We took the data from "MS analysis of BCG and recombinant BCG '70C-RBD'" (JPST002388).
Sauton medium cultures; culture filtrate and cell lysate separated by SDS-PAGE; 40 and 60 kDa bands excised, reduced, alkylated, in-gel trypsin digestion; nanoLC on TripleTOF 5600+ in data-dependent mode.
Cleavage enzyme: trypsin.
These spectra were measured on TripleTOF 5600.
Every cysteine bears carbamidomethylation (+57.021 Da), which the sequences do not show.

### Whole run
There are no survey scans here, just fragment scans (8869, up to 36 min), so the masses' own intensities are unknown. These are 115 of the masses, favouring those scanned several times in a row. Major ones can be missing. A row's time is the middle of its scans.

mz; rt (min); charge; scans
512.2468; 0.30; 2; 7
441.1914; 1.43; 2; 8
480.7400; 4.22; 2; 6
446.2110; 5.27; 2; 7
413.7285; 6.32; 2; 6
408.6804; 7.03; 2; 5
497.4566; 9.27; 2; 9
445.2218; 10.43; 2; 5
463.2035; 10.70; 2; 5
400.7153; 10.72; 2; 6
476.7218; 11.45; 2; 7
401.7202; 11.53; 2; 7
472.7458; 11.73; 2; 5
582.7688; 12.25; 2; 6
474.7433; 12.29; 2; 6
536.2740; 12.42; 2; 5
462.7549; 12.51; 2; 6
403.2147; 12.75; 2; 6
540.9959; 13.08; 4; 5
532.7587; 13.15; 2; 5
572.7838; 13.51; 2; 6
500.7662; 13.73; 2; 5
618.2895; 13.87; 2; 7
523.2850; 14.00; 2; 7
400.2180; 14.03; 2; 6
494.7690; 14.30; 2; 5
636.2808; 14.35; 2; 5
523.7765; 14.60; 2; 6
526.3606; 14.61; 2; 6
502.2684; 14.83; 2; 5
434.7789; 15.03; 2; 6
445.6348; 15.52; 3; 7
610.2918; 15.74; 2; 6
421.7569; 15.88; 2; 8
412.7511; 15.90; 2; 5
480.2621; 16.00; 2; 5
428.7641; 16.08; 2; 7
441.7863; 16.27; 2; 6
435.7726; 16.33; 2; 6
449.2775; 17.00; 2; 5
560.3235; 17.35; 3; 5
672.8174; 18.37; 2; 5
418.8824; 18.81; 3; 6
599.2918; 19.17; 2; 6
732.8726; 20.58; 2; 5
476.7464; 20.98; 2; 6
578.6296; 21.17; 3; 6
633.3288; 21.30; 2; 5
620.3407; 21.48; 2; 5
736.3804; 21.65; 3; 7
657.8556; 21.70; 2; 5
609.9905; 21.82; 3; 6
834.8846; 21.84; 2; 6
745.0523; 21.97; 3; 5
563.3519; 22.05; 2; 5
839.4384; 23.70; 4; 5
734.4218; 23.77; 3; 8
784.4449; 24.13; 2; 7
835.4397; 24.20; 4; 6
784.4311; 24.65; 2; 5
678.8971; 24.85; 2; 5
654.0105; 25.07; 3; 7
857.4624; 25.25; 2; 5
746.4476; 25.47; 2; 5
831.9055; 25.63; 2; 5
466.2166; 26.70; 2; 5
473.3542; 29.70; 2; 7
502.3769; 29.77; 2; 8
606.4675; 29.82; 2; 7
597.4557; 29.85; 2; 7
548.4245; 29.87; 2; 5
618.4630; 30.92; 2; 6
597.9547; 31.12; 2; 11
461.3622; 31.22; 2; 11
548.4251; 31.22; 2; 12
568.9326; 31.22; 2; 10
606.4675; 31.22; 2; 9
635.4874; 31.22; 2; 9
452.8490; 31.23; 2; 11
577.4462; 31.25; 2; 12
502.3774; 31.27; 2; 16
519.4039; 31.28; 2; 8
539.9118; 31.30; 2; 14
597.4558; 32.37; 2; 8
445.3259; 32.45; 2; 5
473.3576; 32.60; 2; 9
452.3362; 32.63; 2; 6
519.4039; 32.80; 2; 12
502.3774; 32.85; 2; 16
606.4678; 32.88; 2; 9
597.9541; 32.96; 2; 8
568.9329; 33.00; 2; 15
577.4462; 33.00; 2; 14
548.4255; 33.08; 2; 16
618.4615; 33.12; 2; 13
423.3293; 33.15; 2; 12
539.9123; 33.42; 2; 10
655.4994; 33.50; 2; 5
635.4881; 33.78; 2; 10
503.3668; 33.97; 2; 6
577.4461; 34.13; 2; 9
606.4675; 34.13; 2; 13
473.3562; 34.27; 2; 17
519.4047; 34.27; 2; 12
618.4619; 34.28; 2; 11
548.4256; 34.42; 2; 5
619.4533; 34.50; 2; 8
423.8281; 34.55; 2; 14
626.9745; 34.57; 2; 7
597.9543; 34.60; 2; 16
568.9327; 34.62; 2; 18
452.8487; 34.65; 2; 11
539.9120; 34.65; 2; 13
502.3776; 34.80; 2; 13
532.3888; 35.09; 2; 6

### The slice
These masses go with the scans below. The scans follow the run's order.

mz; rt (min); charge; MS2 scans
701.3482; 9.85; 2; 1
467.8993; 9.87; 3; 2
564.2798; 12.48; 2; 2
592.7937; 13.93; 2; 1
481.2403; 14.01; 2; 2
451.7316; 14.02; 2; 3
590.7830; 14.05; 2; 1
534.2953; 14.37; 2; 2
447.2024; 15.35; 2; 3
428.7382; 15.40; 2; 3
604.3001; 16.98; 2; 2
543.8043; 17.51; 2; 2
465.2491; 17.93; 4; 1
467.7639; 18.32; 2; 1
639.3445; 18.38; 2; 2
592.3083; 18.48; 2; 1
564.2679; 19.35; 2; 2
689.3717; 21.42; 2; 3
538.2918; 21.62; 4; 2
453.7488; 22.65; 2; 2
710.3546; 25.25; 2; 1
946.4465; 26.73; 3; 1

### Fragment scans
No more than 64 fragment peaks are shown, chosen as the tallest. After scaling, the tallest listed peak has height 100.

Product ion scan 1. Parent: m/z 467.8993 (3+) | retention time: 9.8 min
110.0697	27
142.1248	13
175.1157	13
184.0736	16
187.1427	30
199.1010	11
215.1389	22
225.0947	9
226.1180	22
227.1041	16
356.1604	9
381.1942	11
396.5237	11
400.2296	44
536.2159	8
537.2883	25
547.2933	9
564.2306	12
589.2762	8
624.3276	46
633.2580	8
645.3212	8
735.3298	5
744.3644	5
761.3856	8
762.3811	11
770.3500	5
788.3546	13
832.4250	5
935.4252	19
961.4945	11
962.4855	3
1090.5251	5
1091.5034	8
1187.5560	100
Sequence: ITPEEAHSHPQR [0.99]
Fragment matches: 110.0697 (H immonium) | 175.1157 (y1+) | 187.1427 (a2+) | 215.1389 (b2+) | 226.1180 (int PQ) | 227.1041 (int PE) | 381.1942 (y6++) | 396.5237 (y10+++) | 400.2296 (y3+) | 537.2883 (y4+) | 624.3276 (y5+) | 744.3644 (y6-NH3+) | 761.3856 (y6+) | 832.4250 (y7+) | 1187.5560 (y10+)

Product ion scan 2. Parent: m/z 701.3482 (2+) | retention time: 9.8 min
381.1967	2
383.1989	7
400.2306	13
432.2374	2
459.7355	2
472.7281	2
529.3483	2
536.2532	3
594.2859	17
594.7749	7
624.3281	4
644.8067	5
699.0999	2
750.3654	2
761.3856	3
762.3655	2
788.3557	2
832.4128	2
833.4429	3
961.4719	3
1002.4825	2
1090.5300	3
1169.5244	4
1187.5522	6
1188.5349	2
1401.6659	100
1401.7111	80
Same neutral mass as scan 1, at another charge and at about the same time. The peaks in common include that scan's y3+, y5+, y6+, y6++, y7+ and y10+.
Sequence: ITPEEAHSHPQR [0.99]
Fragment matches: 381.1967 (y6++) | 383.1989 (y3-NH3+) | 400.2306 (y3+) | 472.7281 (y8-NH3++) | 594.2859 (y10++) | 624.3281 (y5+) | 644.8067 (y11++) | 761.3856 (y6+) | 832.4128 (y7+) | 961.4719 (y8+) | 1002.4825 (b9+) | 1090.5300 (y9+) | 1169.5244 (y10-H2O+) | 1187.5522 (y10+)

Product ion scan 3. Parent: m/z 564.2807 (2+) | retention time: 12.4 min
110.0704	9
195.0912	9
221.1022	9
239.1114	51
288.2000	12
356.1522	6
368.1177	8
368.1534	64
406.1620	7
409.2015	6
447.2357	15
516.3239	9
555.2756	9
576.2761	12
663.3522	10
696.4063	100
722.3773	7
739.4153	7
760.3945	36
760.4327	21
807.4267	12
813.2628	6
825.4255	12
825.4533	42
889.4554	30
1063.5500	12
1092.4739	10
Sequence: THEPM(+15.99)EVLR [0.99]
Fragment matches: 110.0704 (H immonium) | 221.1022 (b2-H2O+) | 239.1114 (b2+) | 288.2000 (y2+) | 368.1534 (b3+) | 555.2756 (precursor-H2O++) | 663.3522 (y5+) | 760.3945 (y6+)

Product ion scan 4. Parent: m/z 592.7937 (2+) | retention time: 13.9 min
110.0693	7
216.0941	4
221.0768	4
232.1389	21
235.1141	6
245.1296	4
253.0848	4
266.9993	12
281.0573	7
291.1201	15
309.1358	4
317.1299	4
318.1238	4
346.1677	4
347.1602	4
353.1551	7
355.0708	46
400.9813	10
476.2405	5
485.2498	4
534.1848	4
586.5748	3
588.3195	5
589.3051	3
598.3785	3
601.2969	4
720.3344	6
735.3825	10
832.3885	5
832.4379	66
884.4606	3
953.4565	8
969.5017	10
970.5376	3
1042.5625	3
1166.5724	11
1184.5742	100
Sequence: NTHPFLQDGR [0.99]
Fragment matches: 110.0693 (H immonium) | 216.0941 (b2+) | 232.1389 (y2+) | 353.1551 (b3+) | 476.2405 (y8-H2O++) | 485.2498 (y8++) | 588.3195 (y5+) | 601.2969 (int PFLQD) | 735.3825 (y6+) | 832.4379 (y7+) | 953.4565 (b8+) | 969.5017 (y8+)

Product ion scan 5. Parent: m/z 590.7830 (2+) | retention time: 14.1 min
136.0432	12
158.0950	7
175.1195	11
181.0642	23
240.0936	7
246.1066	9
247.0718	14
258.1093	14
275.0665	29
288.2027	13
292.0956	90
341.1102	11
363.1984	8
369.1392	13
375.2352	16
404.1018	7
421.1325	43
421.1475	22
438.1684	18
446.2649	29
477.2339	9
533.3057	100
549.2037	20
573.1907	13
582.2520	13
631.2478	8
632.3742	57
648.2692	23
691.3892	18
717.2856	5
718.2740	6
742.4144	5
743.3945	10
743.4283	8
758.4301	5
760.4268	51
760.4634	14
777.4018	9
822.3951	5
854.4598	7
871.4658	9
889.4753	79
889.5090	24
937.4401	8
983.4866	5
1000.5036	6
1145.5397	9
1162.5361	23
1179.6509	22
Sequence: M(+31.99)QEQVSASLR [0.90]
Fragment matches: 136.0432 (a1+) | 158.0950 (y1-NH3+) | 175.1195 (y1+) | 246.1066 (int SAS) | 258.1093 (int QE) | 275.0665 (b2-NH3+) | 288.2027 (y2+) | 292.0956 (b2+) | 375.2352 (y3+) | 421.1325 (b3+) | 446.2649 (y4+) | 533.3057 (y5+) | 549.2037 (b4+) | 631.2478 (b5-NH3+) | 632.3742 (y6+) | 648.2692 (b5+) | 717.2856 (b6-H2O+) | 718.2740 (b6-NH3+) | 742.4144 (y7-H2O+) | 743.3945 (y7-NH3+) | 760.4268 (y7+) | 871.4658 (y8-H2O+) | 889.4753 (y8+) | 1000.5036 (y9-NH3+)

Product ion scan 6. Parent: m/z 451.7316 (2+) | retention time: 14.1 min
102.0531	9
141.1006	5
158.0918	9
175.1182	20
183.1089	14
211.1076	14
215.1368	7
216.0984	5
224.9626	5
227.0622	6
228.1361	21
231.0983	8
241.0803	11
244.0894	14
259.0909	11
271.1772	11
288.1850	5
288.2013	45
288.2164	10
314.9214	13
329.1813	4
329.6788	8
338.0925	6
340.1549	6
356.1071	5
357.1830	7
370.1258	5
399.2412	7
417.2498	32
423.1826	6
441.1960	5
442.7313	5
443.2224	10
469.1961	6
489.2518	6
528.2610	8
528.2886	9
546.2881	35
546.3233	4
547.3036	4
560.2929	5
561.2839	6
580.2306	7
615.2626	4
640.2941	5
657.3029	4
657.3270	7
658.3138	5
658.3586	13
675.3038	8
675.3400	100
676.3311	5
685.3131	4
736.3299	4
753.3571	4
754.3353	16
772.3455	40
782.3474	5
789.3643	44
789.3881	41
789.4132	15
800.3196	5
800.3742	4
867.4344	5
Sequence: LNEEELR [0.99]
Fragment matches: 158.0918 (y1-NH3+) | 175.1182 (y1+) | 211.1076 (b2-NH3+) | 228.1361 (b2+) | 231.0983 (int EE-CO) | 241.0803 (int EE-H2O) | 259.0909 (int EE) | 271.1772 (y2-NH3+) | 288.2013 (y2+) | 329.1813 (a3+) | 340.1549 (b3-NH3+) | 357.1830 (b3+) | 399.2412 (y3-H2O+) | 417.2498 (y3+) | 442.7313 (precursor-H2O++) | 443.2224 (precursor-NH3++) | 469.1961 (b4-NH3+) | 546.2881 (y4+) | 615.2626 (b5+) | 657.3270 (y5-H2O+) | 658.3138 (y5-NH3+) | 675.3400 (y5+) | 772.3455 (y6-NH3+) | 789.3643 (y6+)

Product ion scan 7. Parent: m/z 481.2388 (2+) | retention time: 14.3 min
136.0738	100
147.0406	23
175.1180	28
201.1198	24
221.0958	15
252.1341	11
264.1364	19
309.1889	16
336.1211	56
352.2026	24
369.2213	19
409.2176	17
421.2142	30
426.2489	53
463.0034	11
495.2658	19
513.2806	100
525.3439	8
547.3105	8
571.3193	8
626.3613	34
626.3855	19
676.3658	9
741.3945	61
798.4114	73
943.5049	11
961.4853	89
Sequence: YGDISGPPR [0.99]
Fragment matches: 136.0738 (Y immonium) | 175.1180 (y1+) | 221.0958 (b2+) | 252.1341 (int GPP) | 336.1211 (b3+) | 352.2026 (y3-NH3+) | 369.2213 (y3+) | 409.2176 (y4-NH3+) | 426.2489 (y4+) | 495.2658 (y5-H2O+) | 513.2806 (y5+) | 626.3613 (y6+) | 741.3945 (y7+) | 798.4114 (y8+) | 961.4853 (precursor+)

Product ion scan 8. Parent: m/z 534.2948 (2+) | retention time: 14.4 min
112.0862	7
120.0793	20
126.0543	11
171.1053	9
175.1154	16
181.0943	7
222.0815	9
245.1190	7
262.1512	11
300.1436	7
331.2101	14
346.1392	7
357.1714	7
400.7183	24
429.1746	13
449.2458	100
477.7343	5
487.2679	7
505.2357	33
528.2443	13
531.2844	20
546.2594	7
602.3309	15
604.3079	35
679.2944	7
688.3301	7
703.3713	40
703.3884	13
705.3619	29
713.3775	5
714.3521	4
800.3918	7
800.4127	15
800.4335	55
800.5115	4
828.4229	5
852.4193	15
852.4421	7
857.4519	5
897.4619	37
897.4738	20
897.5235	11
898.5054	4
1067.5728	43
Sequence: VAPPTAAEVGR [0.99]
Fragment matches: 112.0862 (R-NH3 immonium) | 331.2101 (y3+) | 400.7183 (y8++) | 449.2458 (y9++) | 531.2844 (y5+) | 602.3309 (y6+) | 703.3713 (y7+) | 800.4335 (y8+) | 897.4738 (y9+)

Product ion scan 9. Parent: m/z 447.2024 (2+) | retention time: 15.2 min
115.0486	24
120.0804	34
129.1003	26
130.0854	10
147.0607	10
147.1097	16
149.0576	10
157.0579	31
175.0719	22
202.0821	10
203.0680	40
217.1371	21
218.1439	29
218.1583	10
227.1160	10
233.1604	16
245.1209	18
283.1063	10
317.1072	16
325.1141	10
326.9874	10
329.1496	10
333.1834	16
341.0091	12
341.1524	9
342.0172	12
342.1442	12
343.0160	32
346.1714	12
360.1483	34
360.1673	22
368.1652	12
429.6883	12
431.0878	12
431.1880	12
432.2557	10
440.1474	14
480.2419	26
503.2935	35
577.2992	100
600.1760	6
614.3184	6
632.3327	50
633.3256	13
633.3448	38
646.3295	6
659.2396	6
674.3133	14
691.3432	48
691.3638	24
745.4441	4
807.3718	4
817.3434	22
Sequence: SDNPFDAK [0.95]
Fragment matches: 120.0804 (F immonium) | 130.0854 (y1-NH3+) | 175.0719 (a2+) | 203.0680 (b2+) | 317.1072 (b3+) | 333.1834 (y3+) | 346.1714 (y6++) | 480.2419 (y4+) | 577.2992 (y5+) | 659.2396 (b6-NH3+) | 674.3133 (y6-NH3+) | 691.3432 (y6+)

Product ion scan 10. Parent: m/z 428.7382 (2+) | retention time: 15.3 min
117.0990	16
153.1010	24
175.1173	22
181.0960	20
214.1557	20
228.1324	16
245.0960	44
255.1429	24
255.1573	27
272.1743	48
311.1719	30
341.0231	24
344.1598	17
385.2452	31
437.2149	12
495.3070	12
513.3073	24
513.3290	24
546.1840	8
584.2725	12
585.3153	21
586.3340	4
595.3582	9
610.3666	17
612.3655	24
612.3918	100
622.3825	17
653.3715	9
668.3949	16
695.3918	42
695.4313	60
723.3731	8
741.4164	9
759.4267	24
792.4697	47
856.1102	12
Sequence: PM(+15.99)VQIPR [0.99]
Fragment matches: 175.1173 (y1+) | 245.0960 (b2+) | 255.1429 (y2-NH3+) | 272.1743 (y2+) | 344.1598 (b3+) | 495.3070 (y4-H2O+) | 513.3073 (y4+) | 585.3153 (b5+) | 595.3582 (y5-NH3+) | 612.3918 (y5+) | 759.4267 (y6+)

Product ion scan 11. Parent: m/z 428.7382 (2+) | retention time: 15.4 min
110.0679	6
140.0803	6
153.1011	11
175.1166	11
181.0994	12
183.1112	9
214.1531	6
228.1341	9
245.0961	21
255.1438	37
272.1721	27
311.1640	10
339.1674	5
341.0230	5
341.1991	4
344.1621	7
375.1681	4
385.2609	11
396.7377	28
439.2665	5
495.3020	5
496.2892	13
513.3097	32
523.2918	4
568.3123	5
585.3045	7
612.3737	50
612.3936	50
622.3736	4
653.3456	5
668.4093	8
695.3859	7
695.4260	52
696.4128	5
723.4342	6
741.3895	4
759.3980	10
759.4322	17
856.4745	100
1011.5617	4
The same precursor as scan 10 and at about the same time. Recurring here: that scan's b2+, b3+, b5+, y1+, y2+, y4+ and y6+.
Sequence: PM(+15.99)VQIPR [0.99]
Fragment matches: 175.1166 (y1+) | 245.0961 (b2+) | 255.1438 (y2-NH3+) | 272.1721 (y2+) | 344.1621 (b3+) | 375.1681 (int M(+15.99)VQ) | 385.2609 (y3+) | 396.7377 (precursor-CH4SO++) | 495.3020 (y4-H2O+) | 496.2892 (y4-NH3+) | 513.3097 (y4+) | 585.3045 (b5+) | 612.3737 (y5+) | 759.4322 (y6+)

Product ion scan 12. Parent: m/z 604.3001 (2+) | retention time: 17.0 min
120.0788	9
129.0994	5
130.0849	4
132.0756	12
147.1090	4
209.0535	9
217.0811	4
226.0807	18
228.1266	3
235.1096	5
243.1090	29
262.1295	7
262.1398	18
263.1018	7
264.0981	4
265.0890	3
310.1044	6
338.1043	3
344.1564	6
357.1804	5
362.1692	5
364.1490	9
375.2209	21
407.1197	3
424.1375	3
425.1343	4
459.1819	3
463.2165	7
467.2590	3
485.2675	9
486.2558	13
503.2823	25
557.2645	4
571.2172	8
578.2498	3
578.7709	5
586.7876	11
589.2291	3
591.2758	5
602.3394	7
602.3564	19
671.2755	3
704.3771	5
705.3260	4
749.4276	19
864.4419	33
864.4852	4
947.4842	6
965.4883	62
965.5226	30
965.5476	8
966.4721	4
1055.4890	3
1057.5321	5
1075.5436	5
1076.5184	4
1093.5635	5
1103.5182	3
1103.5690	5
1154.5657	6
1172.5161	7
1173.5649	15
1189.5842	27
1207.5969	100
Sequence: NQTDFVQIDK [0.99]
Fragment matches: 120.0788 (F immonium) | 130.0849 (y1-NH3+) | 217.0811 (int TD) | 226.0807 (b2-NH3+) | 235.1096 (int DF-CO) | 243.1090 (b2+) | 262.1398 (y2+) | 263.1018 (int DF) | 344.1564 (b3+) | 362.1692 (int DFV) | 364.1490 (int TDF) | 375.2209 (y3+) | 459.1819 (b4+) | 463.2165 (int TDFV) | 485.2675 (y4-H2O+) | 486.2558 (y4-NH3+) | 503.2823 (y4+) | 589.2291 (b5-NH3+) | 602.3564 (y5+) | 705.3260 (b6+) | 749.4276 (y6+) | 864.4419 (y7+) | 947.4842 (y8-H2O+) | 965.4883 (y8+) | 1075.5436 (y9-H2O+) | 1076.5184 (y9-NH3+) | 1093.5635 (y9+) | 1207.5969 (precursor+)

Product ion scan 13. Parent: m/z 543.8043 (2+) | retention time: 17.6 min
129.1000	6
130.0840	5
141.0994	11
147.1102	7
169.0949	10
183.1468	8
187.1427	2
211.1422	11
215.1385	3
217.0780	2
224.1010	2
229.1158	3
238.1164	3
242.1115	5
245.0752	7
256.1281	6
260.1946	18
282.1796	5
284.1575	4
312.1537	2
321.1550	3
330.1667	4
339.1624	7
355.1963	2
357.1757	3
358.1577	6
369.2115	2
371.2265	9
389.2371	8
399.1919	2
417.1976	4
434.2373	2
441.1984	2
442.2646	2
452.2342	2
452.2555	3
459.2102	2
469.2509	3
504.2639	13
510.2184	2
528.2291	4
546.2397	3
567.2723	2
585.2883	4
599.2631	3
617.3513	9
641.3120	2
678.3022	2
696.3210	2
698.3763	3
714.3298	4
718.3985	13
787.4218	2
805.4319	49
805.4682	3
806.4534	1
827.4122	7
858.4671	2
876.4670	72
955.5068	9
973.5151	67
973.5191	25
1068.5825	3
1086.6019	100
Sequence: LPASTIDELK [0.99]
Fragment matches: 129.1000 (y1-H2O+) | 130.0840 (y1-NH3+) | 147.1102 (y1+) | 169.0949 (int PA) | 183.1468 (a2+) | 187.1427 (int TI-CO) | 211.1422 (b2+) | 215.1385 (int TI) | 229.1158 (int ID) | 238.1164 (int PAS-H2O) | 245.0752 (int DE) | 256.1281 (int PAS) | 260.1946 (y2+) | 282.1796 (b3+) | 312.1537 (int TID-H2O) | 330.1667 (int TID) | 357.1757 (int PAST) | 358.1577 (int IDE) | 369.2115 (b4+) | 371.2265 (y3-H2O+) | 389.2371 (y3+) | 417.1976 (int STID) | 452.2555 (b5-H2O+) | 459.2102 (int TIDE) | 504.2639 (y4+) | 585.2883 (int PASTID) | 617.3513 (y5+) | 698.3763 (b7+) | 718.3985 (y6+) | 787.4218 (y7-H2O+) | 805.4319 (y7+) | 827.4122 (b8+) | 858.4671 (y8-H2O+) | 876.4670 (y8+) | 955.5068 (y9-H2O+) | 973.5191 (y9+) | 1086.6019 (precursor+)

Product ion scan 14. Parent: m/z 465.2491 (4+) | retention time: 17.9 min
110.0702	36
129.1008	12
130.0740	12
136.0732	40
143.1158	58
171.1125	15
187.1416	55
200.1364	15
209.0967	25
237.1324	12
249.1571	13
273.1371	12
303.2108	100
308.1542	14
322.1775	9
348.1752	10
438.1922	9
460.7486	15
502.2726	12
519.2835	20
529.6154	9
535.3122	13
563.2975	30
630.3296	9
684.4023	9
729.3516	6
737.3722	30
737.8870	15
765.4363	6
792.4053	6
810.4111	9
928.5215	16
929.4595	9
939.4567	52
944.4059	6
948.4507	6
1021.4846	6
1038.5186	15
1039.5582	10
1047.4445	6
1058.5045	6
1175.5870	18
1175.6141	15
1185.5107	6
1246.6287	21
Sequence: GITINIAHVEYQTDKR [0.99]
Fragment matches: 110.0702 (H immonium) | 136.0732 (Y immonium) | 143.1158 (a2+) | 171.1125 (b2+) | 237.1324 (int HV) | 303.2108 (y2+) | 460.7486 (precursor-H2O++++) | 519.2835 (y4+) | 529.6154 (y13+++) | 563.2975 (y14+++) | 630.3296 (y5-NH3+) | 737.3722 (y12++) | 792.4053 (y6-H2O+) | 810.4111 (y6+) | 939.4567 (y7+) | 1021.4846 (y8-NH3+) | 1038.5186 (y8+) | 1175.5870 (y9+) | 1246.6287 (y10+)

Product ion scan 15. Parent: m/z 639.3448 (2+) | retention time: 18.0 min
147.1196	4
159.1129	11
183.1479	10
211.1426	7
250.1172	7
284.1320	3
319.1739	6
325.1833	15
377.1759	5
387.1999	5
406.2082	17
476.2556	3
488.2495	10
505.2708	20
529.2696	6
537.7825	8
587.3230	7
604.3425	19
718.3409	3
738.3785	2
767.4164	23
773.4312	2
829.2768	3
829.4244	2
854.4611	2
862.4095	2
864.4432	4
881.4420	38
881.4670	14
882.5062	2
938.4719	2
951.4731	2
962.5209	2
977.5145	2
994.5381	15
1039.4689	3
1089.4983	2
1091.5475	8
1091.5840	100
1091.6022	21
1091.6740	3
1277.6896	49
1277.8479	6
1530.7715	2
Sequence: SVPINYVVSSGR [0.99]
Fragment matches: 159.1129 (a2+) | 319.1739 (y3+) | 406.2082 (y4+) | 476.2556 (int NYVV) | 488.2495 (y5-NH3+) | 505.2708 (y5+) | 537.7825 (y10-NH3++) | 587.3230 (y6-NH3+) | 604.3425 (y6+) | 767.4164 (y7+) | 773.4312 (b7+) | 854.4611 (b8-H2O+) | 881.4420 (y8+) | 977.5145 (y9-NH3+) | 994.5381 (y9+) | 1091.5840 (y10+) | 1277.6896 (precursor+)

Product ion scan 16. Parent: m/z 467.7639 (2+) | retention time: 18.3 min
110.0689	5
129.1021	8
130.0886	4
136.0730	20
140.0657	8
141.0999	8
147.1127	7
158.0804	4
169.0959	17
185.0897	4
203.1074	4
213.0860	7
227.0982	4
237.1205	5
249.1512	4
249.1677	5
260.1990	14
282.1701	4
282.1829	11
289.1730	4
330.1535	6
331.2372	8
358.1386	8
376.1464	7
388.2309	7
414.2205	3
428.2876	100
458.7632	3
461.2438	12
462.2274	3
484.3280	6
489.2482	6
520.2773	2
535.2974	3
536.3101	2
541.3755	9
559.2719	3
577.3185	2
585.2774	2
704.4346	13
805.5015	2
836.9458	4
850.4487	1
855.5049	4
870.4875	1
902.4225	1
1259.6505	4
Sequence: ETYIPALK [0.99]
Fragment matches: 129.1021 (y1-H2O+) | 130.0886 (y1-NH3+) | 136.0730 (Y immonium) | 147.1127 (y1+) | 203.1074 (a2+) | 213.0860 (b2-H2O+) | 260.1990 (y2+) | 282.1829 (int IPA) | 331.2372 (y3+) | 376.1464 (b3-H2O+) | 428.2876 (y4+) | 458.7632 (precursor-H2O++) | 541.3755 (y5+) | 704.4346 (y6+) | 805.5015 (y7+)

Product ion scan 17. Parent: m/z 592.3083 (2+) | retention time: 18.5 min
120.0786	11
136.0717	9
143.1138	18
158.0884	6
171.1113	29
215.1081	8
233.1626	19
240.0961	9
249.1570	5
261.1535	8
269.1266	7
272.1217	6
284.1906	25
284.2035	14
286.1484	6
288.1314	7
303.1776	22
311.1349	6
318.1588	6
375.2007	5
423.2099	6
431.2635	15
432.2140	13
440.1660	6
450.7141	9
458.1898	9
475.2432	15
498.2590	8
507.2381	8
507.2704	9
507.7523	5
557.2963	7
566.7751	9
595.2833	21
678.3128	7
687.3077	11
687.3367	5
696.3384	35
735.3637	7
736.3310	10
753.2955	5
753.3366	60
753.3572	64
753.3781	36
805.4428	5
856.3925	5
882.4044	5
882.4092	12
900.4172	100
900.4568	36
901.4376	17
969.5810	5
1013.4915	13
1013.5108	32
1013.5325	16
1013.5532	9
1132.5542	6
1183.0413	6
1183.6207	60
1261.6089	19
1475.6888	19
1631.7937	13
Sequence: AVIFGTYEQR [0.99]
Fragment matches: 120.0786 (F immonium) | 171.1113 (b2+) | 286.1484 (y2-NH3+) | 303.1776 (y2+) | 431.2635 (b4+) | 432.2140 (y3+) | 450.7141 (y7++) | 498.2590 (y8-H2O++) | 595.2833 (y4+) | 678.3128 (y5-H2O+) | 696.3384 (y5+) | 736.3310 (y6-NH3+) | 753.3572 (y6+) | 882.4092 (y7-H2O+) | 900.4172 (y7+) | 1013.5108 (y8+)

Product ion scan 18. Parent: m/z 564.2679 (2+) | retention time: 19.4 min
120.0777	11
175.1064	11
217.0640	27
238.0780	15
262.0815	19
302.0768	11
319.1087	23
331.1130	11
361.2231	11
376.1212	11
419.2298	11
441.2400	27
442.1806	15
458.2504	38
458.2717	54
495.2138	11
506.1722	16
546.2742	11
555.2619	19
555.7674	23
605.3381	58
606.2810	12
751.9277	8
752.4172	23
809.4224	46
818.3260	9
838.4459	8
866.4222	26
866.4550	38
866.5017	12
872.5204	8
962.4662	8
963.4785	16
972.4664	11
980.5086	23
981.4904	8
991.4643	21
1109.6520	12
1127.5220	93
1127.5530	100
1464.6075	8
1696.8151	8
Sequence: M(+15.99)NGGFFPSVR [0.99]
Fragment matches: 262.0815 (b2+) | 302.0768 (b3-NH3+) | 319.1087 (b3+) | 361.2231 (y3+) | 376.1212 (b4+) | 441.2400 (y4-NH3+) | 458.2717 (y4+) | 506.1722 (b5-NH3+) | 555.2619 (precursor-H2O++) | 555.7674 (precursor-H2O++ iso1) | 605.3381 (y5+) | 752.4172 (y6+) | 809.4224 (y7+) | 866.4550 (y8+) | 962.4662 (y9-H2O+) | 963.4785 (y9-NH3+) | 980.5086 (y9+)

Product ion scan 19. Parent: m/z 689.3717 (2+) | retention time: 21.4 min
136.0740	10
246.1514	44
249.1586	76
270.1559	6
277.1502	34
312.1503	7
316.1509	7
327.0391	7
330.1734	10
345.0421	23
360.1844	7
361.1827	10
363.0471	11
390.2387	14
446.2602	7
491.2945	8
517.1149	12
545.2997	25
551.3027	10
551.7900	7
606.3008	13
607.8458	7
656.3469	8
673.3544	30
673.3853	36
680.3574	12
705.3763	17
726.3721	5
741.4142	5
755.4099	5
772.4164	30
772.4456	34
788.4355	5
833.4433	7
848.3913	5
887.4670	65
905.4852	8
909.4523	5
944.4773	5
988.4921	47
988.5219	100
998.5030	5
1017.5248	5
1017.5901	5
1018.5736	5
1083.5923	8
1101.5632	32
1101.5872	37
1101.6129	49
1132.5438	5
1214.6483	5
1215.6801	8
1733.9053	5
Sequence: YLLTDVQLADAR [0.99]
Fragment matches: 136.0740 (Y immonium) | 246.1514 (y2+) | 249.1586 (a2+) | 277.1502 (b2+) | 316.1509 (int TDV) | 361.1827 (y3+) | 390.2387 (b3+) | 491.2945 (b4+) | 545.2997 (y5+) | 551.3027 (y10++) | 607.8458 (y11++) | 656.3469 (y6-NH3+) | 673.3544 (y6+) | 680.3574 (precursor-H2O++) | 705.3763 (b6+) | 755.4099 (y7-NH3+) | 772.4456 (y7+) | 833.4433 (b7+) | 887.4670 (y8+) | 988.4921 (y9+) | 1083.5923 (y10-H2O+) | 1101.5872 (y10+)

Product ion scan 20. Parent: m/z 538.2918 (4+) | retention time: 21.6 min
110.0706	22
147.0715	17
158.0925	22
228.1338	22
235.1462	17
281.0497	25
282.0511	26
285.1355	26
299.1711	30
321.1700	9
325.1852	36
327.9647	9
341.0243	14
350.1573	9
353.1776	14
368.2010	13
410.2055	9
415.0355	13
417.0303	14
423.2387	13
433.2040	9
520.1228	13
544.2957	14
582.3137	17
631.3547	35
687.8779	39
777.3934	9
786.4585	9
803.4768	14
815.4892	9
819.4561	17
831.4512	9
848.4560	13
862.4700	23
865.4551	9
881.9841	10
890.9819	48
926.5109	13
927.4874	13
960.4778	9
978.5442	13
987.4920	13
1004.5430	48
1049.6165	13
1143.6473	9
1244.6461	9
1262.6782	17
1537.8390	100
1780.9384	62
Sequence: LNAAGSVYLTRPSLFHFTR [0.99]
Fragment matches: 110.0706 (H immonium) | 158.0925 (y1-NH3+) | 228.1338 (b2+) | 285.1355 (int FH) | 299.1711 (b3+) | 353.1776 (b4-NH3+) | 410.2055 (b5-NH3+) | 423.2387 (y3+) | 631.3547 (y10++) | 687.8779 (y11++) | 862.4700 (y14++) | 881.9841 (y15-H2O++) | 890.9819 (y15++) | 926.5109 (y16++) | 987.4920 (y8-NH3+) | 1004.5430 (y8+) | 1244.6461 (y10-NH3+) | 1537.8390 (y12+) | 1780.9384 (y15+)

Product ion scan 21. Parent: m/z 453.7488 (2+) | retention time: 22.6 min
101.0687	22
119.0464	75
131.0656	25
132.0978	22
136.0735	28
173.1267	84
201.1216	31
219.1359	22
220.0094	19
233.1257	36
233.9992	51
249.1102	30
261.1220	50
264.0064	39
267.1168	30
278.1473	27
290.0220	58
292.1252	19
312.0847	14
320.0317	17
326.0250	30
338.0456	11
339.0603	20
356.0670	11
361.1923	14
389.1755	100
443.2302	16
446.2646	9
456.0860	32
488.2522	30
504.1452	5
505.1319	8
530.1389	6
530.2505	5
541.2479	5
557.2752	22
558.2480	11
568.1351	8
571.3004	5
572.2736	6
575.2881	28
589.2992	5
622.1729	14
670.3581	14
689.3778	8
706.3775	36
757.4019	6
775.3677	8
Sequence: no confident match

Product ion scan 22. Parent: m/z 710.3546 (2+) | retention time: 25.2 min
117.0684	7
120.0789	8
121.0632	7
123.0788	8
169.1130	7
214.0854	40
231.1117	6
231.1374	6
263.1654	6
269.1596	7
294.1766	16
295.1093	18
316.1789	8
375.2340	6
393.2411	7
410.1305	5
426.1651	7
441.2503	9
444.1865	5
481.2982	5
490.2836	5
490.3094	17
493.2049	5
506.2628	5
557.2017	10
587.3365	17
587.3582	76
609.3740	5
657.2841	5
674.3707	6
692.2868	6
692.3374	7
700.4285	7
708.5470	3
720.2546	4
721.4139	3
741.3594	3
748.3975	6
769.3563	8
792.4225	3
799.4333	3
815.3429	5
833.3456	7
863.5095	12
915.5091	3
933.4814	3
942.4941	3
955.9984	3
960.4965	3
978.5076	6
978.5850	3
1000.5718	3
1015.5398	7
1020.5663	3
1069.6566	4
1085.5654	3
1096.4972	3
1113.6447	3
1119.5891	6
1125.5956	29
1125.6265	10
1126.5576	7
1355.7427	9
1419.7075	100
Sequence: FM(+15.99)FDYIPPVFK [0.99]
Fragment matches: 120.0789 (F immonium) | 231.1117 (b2-CH4SO+) | 294.1766 (y2+) | 295.1093 (b2+) | 375.2340 (y3-H2O+) | 393.2411 (y3+) | 426.1651 (int FDY) | 441.2503 (int PPVF) | 490.3094 (y4+) | 493.2049 (b4-CH4SO+) | 557.2017 (b4+) | 587.3582 (y5+) | 700.4285 (y6+) | 720.2546 (b5+) | 769.3563 (b6-CH4SO+) | 815.3429 (b6-H2O+) | 833.3456 (b6+) | 863.5095 (y7+) | 960.4965 (y8-H2O+) | 978.5076 (y8+) | 1125.5956 (y9+)

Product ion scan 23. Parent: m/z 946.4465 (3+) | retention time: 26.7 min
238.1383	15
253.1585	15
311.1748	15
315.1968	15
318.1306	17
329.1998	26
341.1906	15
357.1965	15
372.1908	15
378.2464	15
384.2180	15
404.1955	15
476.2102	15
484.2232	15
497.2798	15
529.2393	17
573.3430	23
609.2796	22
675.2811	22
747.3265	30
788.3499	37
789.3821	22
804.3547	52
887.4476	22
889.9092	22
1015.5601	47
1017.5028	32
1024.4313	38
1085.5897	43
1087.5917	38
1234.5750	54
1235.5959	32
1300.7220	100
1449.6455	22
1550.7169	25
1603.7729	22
Sequence: TDTLVDELTADITNTPLGYGGVDGDER [0.90]
Fragment matches: 318.1306 (b3+) | 476.2102 (y4+) | 609.2796 (y12-NH3++) | 747.3265 (y7+) | 804.3547 (y8+) | 887.4476 (b8+) | 889.9092 (y17++) | 1024.4313 (y10+) | 1234.5750 (y12+) | 1449.6455 (y14+) | 1550.7169 (y15+) | 1603.7729 (b15+)

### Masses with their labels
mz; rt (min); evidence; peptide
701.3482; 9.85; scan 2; ITPEEAHSHPQR
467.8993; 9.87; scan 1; ITPEEAHSHPQR
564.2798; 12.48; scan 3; THEPM(+15.99)EVLR
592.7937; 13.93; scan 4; NTHPFLQDGR
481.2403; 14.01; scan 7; YGDISGPPR
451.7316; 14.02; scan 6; LNEEELR
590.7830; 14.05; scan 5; M(+31.99)QEQVSASLR
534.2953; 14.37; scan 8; VAPPTAAEVGR
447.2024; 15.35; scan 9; SDNPFDAK
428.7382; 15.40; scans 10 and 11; PM(+15.99)VQIPR
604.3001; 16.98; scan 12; NQTDFVQIDK
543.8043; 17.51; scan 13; LPASTIDELK
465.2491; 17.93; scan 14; GITINIAHVEYQTDKR
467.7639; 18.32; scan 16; ETYIPALK
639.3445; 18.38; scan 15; SVPINYVVSSGR
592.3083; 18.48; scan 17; AVIFGTYEQR
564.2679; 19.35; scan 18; M(+15.99)NGGFFPSVR
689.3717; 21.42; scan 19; YLLTDVQLADAR
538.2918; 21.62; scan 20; LNAAGSVYLTRPSLFHFTR
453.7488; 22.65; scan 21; unassigned
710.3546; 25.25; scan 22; FM(+15.99)FDYIPPVFK
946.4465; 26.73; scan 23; TDTLVDELTADITNTPLGYGGVDGDER